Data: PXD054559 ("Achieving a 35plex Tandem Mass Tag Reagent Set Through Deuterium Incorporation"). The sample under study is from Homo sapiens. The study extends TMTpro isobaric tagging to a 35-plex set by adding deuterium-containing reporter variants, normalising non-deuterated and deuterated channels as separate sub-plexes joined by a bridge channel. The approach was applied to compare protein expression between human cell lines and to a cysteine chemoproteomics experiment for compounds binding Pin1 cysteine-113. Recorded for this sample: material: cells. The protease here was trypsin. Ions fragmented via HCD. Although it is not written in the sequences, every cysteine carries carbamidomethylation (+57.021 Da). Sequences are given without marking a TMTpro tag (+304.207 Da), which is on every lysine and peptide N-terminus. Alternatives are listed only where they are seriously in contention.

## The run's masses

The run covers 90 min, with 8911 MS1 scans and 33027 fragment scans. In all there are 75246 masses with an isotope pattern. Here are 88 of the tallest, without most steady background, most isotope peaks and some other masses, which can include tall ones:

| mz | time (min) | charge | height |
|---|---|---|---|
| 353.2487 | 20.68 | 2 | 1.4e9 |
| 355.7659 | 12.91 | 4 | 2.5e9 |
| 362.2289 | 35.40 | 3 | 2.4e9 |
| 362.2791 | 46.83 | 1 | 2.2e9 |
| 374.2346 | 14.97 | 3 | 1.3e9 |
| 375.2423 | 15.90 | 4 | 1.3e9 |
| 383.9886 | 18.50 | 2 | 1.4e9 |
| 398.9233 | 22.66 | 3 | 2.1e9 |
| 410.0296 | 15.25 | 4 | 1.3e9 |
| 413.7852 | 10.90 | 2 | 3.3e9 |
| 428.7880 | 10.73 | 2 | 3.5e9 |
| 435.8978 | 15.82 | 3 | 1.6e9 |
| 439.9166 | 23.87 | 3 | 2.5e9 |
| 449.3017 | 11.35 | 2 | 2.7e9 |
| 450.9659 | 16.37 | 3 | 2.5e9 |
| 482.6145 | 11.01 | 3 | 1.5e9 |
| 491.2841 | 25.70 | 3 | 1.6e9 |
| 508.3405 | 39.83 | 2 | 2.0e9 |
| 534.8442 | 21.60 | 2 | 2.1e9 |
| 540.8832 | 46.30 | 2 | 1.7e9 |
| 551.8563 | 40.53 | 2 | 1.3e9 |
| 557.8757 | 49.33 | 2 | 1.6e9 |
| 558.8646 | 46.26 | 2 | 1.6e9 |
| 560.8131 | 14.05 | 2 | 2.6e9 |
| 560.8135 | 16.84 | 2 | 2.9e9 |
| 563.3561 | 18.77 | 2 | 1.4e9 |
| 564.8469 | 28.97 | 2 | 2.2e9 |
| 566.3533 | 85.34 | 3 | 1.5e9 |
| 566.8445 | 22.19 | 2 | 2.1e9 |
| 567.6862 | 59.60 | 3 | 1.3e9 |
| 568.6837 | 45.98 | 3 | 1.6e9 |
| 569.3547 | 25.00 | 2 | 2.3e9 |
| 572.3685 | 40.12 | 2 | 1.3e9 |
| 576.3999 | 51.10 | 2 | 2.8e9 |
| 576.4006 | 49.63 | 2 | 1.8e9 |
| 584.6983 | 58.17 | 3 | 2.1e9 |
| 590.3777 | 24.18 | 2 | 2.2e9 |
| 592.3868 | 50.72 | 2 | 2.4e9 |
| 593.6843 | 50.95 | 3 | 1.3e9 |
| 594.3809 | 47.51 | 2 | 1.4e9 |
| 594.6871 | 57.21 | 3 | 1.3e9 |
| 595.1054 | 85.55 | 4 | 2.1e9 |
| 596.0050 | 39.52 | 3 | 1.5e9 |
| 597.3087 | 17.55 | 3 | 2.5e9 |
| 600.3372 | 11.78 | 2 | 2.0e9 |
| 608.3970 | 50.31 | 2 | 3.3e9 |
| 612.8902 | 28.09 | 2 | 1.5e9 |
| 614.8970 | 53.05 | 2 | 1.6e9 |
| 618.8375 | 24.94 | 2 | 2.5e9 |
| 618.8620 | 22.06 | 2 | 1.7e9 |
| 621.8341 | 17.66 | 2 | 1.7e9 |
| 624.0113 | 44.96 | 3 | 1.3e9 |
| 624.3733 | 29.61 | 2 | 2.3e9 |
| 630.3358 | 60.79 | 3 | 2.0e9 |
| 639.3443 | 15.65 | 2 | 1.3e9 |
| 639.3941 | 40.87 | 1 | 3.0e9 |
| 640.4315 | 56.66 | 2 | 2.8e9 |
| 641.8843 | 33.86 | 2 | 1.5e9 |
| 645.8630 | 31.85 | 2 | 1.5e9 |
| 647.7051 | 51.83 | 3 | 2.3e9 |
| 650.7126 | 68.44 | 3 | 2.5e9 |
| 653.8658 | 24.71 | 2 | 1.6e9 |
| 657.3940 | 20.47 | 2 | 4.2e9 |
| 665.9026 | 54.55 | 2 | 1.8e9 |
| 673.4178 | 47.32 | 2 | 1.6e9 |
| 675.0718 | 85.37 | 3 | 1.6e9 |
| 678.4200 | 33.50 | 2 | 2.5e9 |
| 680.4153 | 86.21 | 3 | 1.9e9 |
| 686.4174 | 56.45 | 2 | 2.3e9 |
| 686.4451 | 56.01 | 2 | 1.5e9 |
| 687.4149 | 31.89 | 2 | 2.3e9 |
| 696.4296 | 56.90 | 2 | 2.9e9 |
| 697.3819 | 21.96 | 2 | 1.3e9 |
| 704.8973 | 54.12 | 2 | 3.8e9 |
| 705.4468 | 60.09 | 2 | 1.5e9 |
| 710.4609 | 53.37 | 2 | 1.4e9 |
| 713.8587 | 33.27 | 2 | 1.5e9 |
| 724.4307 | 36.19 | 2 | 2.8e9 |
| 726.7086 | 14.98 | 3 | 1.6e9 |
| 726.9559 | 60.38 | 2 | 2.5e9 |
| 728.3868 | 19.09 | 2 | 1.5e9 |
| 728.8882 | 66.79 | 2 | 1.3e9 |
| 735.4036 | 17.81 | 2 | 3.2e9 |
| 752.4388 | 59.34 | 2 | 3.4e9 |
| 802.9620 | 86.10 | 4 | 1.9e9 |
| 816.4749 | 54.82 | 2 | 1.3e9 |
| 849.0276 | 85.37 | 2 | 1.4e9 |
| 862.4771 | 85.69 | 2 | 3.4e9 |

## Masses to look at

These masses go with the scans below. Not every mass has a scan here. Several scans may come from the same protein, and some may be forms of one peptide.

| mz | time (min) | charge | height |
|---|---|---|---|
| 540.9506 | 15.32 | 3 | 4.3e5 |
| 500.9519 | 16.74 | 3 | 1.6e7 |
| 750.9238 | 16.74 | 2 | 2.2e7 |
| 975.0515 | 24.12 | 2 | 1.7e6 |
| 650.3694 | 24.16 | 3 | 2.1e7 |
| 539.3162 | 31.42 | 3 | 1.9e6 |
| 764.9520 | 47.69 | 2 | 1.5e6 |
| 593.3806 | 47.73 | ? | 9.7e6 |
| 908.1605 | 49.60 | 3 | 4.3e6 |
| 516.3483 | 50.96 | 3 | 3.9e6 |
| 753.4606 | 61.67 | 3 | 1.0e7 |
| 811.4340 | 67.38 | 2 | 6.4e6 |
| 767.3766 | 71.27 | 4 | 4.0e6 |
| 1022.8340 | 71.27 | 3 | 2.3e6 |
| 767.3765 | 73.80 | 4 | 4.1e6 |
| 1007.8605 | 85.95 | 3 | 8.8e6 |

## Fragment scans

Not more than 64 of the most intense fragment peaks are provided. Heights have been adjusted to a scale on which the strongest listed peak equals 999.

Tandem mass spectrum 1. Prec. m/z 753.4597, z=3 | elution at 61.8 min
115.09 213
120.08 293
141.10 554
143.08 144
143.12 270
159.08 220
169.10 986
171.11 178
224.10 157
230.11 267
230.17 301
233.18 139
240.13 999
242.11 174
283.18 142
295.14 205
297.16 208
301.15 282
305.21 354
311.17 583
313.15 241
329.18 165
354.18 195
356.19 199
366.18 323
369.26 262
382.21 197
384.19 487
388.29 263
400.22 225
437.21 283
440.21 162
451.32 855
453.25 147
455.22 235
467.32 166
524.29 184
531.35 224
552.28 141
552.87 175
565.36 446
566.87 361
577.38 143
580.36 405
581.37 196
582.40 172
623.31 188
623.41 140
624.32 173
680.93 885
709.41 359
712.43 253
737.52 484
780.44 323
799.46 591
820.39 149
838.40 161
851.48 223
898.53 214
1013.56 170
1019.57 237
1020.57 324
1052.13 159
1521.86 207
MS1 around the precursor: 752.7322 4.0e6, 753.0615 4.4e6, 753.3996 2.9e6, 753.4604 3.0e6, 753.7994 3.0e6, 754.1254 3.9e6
Peak annotations: 451.32 = y1 +K; 565.36 = y2 +N; 712.43 = y3 +F; 799.46 = y4 +S; 898.53 = y5 +V; 1013.56 = y6 +D; 1521.86 = y12; 737.52 = b1 +K; 369.26 = b1²⁺; 467.32 = b3²⁺ +PV; 531.35 = b5²⁺ +AG; 566.87 = b6²⁺ +A; 623.41 = b7²⁺ +L; 680.93 = b8²⁺ +D; 120.08 = imm. F; 305.21 = intact tag
Peptide candidates:
1. KPVAGALDVSFNK (prob. 99%)
Protein: COP9 signalosome complex subunit 8 (COPS8, Q99627)

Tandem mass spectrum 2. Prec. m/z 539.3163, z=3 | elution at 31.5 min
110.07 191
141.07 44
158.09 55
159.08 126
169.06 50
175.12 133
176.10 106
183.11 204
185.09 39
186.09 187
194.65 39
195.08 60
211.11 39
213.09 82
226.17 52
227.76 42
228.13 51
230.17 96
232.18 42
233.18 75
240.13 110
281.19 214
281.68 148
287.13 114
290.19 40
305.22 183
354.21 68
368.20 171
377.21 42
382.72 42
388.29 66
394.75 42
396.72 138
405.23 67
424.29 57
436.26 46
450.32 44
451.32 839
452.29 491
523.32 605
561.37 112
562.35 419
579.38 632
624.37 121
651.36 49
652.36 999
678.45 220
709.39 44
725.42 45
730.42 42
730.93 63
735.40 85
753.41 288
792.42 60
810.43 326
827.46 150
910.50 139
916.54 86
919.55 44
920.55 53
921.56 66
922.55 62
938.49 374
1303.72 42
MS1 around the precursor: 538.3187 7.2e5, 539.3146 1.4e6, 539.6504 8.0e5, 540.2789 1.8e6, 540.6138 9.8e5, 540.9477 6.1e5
Peak annotations: 451.32 = y1 +K; 226.17 = y1²⁺; 579.38 = y2 +Q; 290.19 = y2²⁺; 678.45 = y3 +V; 452.29 = b1 +F; 523.32 = b2 +A; 652.36 = b3 +E; 753.41 = b4 +T; 810.43 = b5 +G; 938.49 = b6 +Q; 561.37 = y2-H2O; 562.35 = y2-NH3; 281.68 = y2-NH3²⁺; 735.40 = b4-H2O; 792.42 = b5-H2O; 424.29 = a1; 624.37 = a3; 725.42 = a4; 910.50 = a6; 141.07 = TG-H2O internal; 158.09 = GQ-CO internal; 159.08 = TG internal; 186.09 = GQ internal; 228.13 = QV internal; 287.13 = TGQ internal; 305.22 = intact tag
Peptide candidates:
1. FAETGQVQK (prob. 99%)
Protein: Clathrin heavy chain 1 (CLTC, Q00610)

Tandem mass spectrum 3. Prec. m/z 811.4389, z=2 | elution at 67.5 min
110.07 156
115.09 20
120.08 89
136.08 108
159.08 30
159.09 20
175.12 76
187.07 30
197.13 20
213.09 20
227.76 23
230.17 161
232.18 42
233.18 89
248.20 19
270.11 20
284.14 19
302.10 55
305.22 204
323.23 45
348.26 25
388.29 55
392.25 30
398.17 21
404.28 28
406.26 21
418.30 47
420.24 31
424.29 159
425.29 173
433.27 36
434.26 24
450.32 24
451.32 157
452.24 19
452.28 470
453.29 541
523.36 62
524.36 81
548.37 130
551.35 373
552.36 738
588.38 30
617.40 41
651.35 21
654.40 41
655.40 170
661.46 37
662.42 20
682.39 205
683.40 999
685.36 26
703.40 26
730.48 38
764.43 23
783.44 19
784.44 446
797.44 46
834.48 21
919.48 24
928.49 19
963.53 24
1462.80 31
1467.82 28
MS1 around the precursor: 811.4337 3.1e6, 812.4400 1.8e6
Peak annotations: -
Peptide candidates: no reliable match

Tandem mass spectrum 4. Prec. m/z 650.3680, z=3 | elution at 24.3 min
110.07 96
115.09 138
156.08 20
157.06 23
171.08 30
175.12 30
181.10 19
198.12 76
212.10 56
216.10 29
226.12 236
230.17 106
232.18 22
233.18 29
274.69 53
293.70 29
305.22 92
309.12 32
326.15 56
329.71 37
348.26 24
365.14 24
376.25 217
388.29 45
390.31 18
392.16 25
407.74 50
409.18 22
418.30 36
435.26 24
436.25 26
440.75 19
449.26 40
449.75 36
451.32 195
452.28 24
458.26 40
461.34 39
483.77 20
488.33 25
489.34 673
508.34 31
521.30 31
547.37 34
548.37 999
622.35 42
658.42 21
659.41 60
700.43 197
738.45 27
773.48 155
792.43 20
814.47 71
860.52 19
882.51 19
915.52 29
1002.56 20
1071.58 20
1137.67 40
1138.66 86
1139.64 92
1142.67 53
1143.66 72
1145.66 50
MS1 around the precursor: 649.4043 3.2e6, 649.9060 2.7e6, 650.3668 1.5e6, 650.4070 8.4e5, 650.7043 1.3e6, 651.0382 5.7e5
Peak annotations: 451.32 = y1 +K; 548.37 = y2 +P; 274.69 = y2²⁺; 773.48 = y4 +PQ; 860.52 = y5 +S; 376.25 = b1 +A; 489.34 = b2 +L; 700.43 = b4 +PN; 814.47 = b5 +N; 915.52 = b6 +T; 1002.56 = b7 +S; 658.42 = y3-H2O; 659.41 = y3-NH3; 1071.58 = b8-H2O; 348.26 = a1; 461.34 = a2; 198.12 = PQ-CO internal; 212.10 = PN internal; 216.10 = NT internal; 226.12 = PQ internal; 326.15 = PNN internal; 305.22 = intact tag
Peptide candidates:
1. ALPNNTSSSPQPK (prob. 99%)
Protein: Cellular tumor antigen p53 (TP53, P04637)

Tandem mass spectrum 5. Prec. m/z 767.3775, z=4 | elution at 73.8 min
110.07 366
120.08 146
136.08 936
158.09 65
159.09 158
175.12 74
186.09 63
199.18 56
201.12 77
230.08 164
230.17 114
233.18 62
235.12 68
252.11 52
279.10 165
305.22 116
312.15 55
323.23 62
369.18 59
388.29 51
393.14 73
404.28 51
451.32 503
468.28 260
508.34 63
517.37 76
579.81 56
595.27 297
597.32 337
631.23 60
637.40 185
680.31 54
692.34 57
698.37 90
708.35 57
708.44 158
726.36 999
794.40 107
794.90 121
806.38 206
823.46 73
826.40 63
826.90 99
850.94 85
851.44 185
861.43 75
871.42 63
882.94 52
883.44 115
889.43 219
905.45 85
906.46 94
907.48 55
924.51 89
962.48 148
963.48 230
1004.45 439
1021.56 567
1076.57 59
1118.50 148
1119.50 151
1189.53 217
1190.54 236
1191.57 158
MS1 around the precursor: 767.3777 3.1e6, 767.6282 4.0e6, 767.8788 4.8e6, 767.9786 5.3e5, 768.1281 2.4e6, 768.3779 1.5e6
Peak annotations: 451.32 = y1 +K; 637.40 = y2 +W; 708.44 = y3 +A; 823.46 = y4 +D; 924.51 = y5 +T; 1021.56 = y6 +P; 579.81 = y7²⁺ +H; 826.40 = y11²⁺; 882.94 = y12²⁺ +I; 468.28 = b1 +Y; 597.32 = b2 +E; 726.36 = b3 +E; 889.43 = b4 +Y; 1004.45 = b5 +D; 1118.50 = b6 +N; 1189.53 = b7 +A; 907.48 = y5-NH3; 794.40 = y11-CH4SO²⁺; 850.94 = y12-CH4SO²⁺; 708.35 = b3-H2O; 871.42 = b4-H2O; 698.37 = a3; 861.43 = a4; 158.09 = NA-CO internal; 186.09 = NA internal; 230.08 = DN internal; 235.12 = HP internal; 252.11 = NH internal; 279.10 = YD internal; 393.14 = YDN internal; 110.07 = imm. H; 136.08 = imm. Y; 159.09 = imm. W; 305.22 = intact tag; 794.90 = y11-CH4SO²⁺ isotope; 826.90 = y11²⁺ isotope; 1119.50 = b6 isotope; 1190.54 = b7 isotope
Peptide candidates:
1. YEEYDNAIITM[+15.9949]MNHPTDAWK (prob. 50%)
2. YEEYDNAIITMM[+15.9949]NHPTDAWK (prob. 50%)
Positional isomers that this scan does not fully resolve.
Protein: Clathrin heavy chain 1 (CLTC, Q00610)

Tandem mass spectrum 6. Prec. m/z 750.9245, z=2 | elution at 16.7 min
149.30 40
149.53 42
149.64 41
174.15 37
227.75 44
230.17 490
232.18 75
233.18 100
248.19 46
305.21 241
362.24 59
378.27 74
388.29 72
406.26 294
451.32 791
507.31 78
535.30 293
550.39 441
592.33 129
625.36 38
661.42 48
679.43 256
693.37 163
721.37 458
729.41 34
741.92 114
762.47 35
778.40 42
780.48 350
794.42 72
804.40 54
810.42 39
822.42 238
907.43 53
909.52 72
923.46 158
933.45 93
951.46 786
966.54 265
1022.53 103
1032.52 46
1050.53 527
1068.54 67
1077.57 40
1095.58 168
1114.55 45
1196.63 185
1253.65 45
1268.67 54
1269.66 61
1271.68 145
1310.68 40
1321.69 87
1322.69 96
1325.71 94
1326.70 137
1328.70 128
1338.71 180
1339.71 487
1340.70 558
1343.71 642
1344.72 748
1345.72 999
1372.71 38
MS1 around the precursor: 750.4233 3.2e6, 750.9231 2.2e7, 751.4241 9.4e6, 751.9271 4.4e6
Peak annotations: 451.32 = y1 +K; 550.39 = y2 +V; 679.43 = y3 +E; 780.48 = y4 +T; 909.52 = y5 +E; 966.54 = y6 +G; 1095.58 = y7 +E; 406.26 = b1 +T; 535.30 = b2 +E; 592.33 = b3 +G; 721.37 = b4 +E; 822.42 = b5 +T; 951.46 = b6 +E; 1050.53 = b7 +V; 661.42 = y3-H2O; 762.47 = y4-H2O; 1077.57 = y7-H2O; 804.40 = b5-H2O; 933.45 = b6-H2O; 1032.52 = b7-H2O; 378.27 = a1; 507.31 = a2; 693.37 = a4; 794.42 = a5; 923.46 = a6; 1022.53 = a7; 741.92 = prec-H2O²⁺; 305.21 = intact tag
Peptide candidates:
1. TEGETEVK (prob. 99%)
Protein: Spermatid perinuclear RNA-binding protein (STRBP, Q96SI9)

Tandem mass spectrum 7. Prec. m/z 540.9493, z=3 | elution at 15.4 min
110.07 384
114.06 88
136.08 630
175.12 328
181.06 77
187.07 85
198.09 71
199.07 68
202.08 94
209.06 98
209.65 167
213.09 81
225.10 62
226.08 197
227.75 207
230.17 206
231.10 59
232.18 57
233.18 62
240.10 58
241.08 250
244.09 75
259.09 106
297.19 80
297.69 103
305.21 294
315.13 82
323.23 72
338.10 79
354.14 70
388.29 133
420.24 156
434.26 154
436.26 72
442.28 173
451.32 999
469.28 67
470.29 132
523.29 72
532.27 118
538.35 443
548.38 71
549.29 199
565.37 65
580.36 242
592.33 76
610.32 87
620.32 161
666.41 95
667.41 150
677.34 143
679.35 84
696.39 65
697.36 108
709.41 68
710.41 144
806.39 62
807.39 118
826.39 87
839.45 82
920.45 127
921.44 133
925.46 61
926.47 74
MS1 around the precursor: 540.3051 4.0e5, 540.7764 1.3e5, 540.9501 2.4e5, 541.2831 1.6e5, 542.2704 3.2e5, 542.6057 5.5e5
Peak annotations: 451.32 = y1 +K; 538.35 = y2 +S; 420.24 = b1 +D; 549.29 = b2 +E; 620.32 = b3 +A; 677.34 = b4 +G; 806.39 = b5 +E; 592.33 = a3; 136.08 = imm. Y; 305.21 = intact tag
Peptide candidates:
1. DEAGENYSK (prob. 99%)
Protein: Spermatid perinuclear RNA-binding protein (STRBP, Q96SI9)

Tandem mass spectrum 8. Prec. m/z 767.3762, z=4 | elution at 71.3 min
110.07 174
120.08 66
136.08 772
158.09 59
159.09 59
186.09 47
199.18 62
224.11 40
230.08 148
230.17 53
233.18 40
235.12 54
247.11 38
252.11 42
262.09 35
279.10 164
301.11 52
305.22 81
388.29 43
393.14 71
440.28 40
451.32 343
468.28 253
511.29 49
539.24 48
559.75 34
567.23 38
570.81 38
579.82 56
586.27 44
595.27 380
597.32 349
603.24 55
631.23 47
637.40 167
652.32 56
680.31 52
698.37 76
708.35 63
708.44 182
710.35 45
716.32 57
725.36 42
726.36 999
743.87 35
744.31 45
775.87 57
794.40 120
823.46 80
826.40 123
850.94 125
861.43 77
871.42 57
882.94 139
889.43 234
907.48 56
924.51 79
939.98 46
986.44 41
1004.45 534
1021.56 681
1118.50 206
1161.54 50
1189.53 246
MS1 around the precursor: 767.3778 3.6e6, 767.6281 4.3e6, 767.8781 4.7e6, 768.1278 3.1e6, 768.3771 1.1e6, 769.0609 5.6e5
Peak annotations: 451.32 = y1 +K; 637.40 = y2 +W; 708.44 = y3 +A; 823.46 = y4 +D; 924.51 = y5 +T; 1021.56 = y6 +P; 511.29 = y6²⁺; 579.82 = y7²⁺ +H; 710.35 = y9²⁺ +M[+15.9949]N; 775.87 = y10²⁺ +M; 826.40 = y11²⁺ +T; 882.94 = y12²⁺ +I; 468.28 = b1 +Y; 597.32 = b2 +E; 726.36 = b3 +E; 889.43 = b4 +Y; 1004.45 = b5 +D; 1118.50 = b6 +N; 1189.53 = b7 +A; 907.48 = y5-NH3; 570.81 = y7-H2O²⁺; 743.87 = y10-CH4SO²⁺; 794.40 = y11-CH4SO²⁺; 850.94 = y12-CH4SO²⁺; 708.35 = b3-H2O; 871.42 = b4-H2O; 986.44 = b5-H2O; 440.28 = a1; 698.37 = a3; 861.43 = a4; 1161.54 = a7; 158.09 = NA-CO internal; 186.09 = NA internal; 224.11 = NH-CO internal; 230.08 = DN internal; 235.12 = HP internal; 252.11 = NH internal; 262.09 = M[+15.9949]N internal; 279.10 = YD internal; 301.11 = DNA internal; 393.14 = YDN internal; 110.07 = imm. H; 136.08 = imm. Y; 159.09 = imm. W; 305.22 = intact tag
Peptide candidates:
1. YEEYDNAIITMM[+15.9949]NHPTDAWK (prob. 90%)
2. YEEYDNAIITM[+15.9949]MNHPTDAWK (prob. 10%)
Positional isomers that this scan does not fully resolve.
Protein: Clathrin heavy chain 1 (CLTC, Q00610)

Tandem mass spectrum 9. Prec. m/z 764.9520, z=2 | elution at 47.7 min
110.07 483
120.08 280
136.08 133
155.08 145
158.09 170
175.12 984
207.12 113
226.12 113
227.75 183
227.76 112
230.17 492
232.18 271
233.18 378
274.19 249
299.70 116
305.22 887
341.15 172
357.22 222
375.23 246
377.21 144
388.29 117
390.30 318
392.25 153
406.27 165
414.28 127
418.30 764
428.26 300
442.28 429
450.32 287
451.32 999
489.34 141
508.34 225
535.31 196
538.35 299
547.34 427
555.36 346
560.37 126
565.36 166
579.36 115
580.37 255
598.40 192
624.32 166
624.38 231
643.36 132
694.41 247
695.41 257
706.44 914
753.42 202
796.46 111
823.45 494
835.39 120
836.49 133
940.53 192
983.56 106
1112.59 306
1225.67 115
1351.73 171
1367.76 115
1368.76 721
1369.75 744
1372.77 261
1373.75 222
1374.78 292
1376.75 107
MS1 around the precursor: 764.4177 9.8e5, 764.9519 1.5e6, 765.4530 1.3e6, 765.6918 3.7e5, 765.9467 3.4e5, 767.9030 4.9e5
Peak annotations: 451.32 = y1 +K; 538.35 = y2 +S; 706.44 = y4 +PA; 418.30 = b1 +I; 547.34 = b2 +E; 694.41 = b3 +F; 823.45 = b4 +E; 390.30 = a1; 120.08 = imm. F; 305.22 = intact tag
Peptide candidates:
1. IEFEPASK (prob. 90%)
Protein: Ubiquitin carboxyl-terminal hydrolase 36 (USP36, Q9P275)

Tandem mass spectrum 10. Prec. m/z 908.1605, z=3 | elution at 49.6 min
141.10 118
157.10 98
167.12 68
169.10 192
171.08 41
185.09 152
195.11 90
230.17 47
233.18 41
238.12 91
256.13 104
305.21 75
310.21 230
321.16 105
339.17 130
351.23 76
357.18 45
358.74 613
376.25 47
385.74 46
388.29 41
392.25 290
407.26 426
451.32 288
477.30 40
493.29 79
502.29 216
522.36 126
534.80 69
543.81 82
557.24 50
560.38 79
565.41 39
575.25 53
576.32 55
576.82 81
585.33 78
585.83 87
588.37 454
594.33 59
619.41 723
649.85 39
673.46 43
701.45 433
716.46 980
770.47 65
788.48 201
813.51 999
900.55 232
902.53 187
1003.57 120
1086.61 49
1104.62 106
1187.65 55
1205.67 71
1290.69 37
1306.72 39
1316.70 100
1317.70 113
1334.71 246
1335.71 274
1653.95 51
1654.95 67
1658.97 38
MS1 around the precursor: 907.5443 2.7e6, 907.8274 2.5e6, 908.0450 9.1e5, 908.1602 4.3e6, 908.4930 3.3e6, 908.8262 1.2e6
Peak annotations: 451.32 = y1 +K; 522.36 = y2 +A; 619.41 = y3 +P; 310.21 = y3²⁺; 716.46 = y4 +P; 358.74 = y4²⁺; 813.51 = y5 +P; 407.26 = y5²⁺; 900.55 = y6 +S; 392.25 = b1 +S; 588.37 = b3 +PV; 701.45 = b4 +L; 788.48 = b5 +S; 902.53 = b6 +N; 1003.57 = b7 +T; 1104.62 = b8 +T; 1205.67 = b9 +T; 1334.71 = b10 +E; 770.47 = b5-H2O; 1086.61 = b8-H2O; 1187.65 = b9-H2O; 1316.70 = b10-H2O; 560.38 = a3; 673.46 = a4; 1306.72 = a10; 141.10 = PA-CO internal; 157.10 = SP-CO internal; 167.12 = PP-CO internal; 169.10 = PA internal; 185.09 = SP internal; 195.11 = PP internal; 238.12 = PAS-H2O internal; 256.13 = PAS internal; 357.18 = PAST internal; 575.25 = PASTMS internal; 305.21 = intact tag; 1317.70 = b10-H2O isotope; 1335.71 = b10 isotope
Peptide candidates:
1. SPVLSNTTTEPASTMSPPPAK selected as M+1 (prob. 99%)
Protein: Ubiquitin carboxyl-terminal hydrolase 36 (USP36, Q9P275)

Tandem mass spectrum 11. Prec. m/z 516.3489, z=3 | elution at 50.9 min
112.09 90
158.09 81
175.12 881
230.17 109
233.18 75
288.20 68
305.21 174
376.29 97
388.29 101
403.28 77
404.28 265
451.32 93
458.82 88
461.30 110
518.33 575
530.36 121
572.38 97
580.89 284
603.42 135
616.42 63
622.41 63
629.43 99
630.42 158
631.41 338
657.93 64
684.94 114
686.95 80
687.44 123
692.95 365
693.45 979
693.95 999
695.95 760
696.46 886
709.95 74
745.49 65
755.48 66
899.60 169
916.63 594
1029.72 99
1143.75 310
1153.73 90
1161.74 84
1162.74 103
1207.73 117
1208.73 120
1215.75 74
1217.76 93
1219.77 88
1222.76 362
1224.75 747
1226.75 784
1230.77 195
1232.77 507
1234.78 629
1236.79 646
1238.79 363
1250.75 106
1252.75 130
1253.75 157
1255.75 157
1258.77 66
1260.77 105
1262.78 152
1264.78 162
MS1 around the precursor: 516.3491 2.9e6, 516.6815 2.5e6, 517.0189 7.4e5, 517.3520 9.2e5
Peak annotations: 175.12 = y1 +R; 288.20 = y2 +L; 916.63 = y5 +PKV; 458.82 = y5²⁺; 1029.72 = y6 +I; 1143.75 = y7 +N; 572.38 = y7²⁺; 404.28 = b1 +V; 518.33 = b2 +N; 631.41 = b3 +I; 580.89 = b5²⁺ +PK; 630.42 = b6²⁺ +V; 158.09 = y1-NH3; 899.60 = y5-NH3; 376.29 = a1; 603.42 = a3; 629.43 = PKV internal; 112.09 = imm. R-NH3; 305.21 = intact tag
Peptide candidates:
1. VNIPKVLR (prob. 99%)
Protein: Clathrin heavy chain 1 (CLTC, Q00610) (or a close relative)

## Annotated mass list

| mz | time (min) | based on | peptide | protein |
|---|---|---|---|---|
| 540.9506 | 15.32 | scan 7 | DEAGENYSK | STRBP |
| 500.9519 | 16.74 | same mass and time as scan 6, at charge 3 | TEGETEVK | STRBP |
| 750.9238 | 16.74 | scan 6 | TEGETEVK | STRBP |
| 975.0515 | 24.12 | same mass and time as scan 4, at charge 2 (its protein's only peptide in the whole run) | ALPNNTSSSPQPK | TP53 (rests on one peptide) |
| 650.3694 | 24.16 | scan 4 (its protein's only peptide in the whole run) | ALPNNTSSSPQPK | TP53 (rests on one peptide) |
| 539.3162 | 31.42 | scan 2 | FAETGQVQK | CLTC |
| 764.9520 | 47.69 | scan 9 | IEFEPASK | USP36 |
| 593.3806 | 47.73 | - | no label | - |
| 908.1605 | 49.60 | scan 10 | SPVLSNTTTEPASTMSPPPAK selected as M+1 | USP36 |
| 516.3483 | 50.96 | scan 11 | VNIPKVLR | CLTC (or a close relative) |
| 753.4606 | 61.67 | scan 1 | KPVAGALDVSFNK | COPS8 |
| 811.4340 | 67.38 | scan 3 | no label | - |
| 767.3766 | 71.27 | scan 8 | YEEYDNAIITMM[+15.9949]NHPTDAWK (site uncertain) | CLTC |
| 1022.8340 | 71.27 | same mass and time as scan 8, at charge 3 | YEEYDNAIITMM[+15.9949]NHPTDAWK (site uncertain) | CLTC |
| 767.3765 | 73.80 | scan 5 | YEEYDNAIITM[+15.9949]MNHPTDAWK (site uncertain) | CLTC |
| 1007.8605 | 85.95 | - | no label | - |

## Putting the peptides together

- Scans 2, 5, 8 and 11: 3 peptides of Clathrin heavy chain 1 (CLTC, Q00610). These scans cover residues 492-500, 1343-1350 and 1368-1387 of its 1675 residues. 1 of the peptides could also come from a close relative.
- Scans 6 and 7: 2 peptides of Spermatid perinuclear RNA-binding protein (STRBP, Q96SI9). These scans cover residues 58-65 and 67-75 of its 672 residues.
- Scans 9 and 10: 2 peptides of Ubiquitin carboxyl-terminal hydrolase 36 (USP36, Q9P275). These scans cover residues 40-47 and 667-687 of its 1123 residues.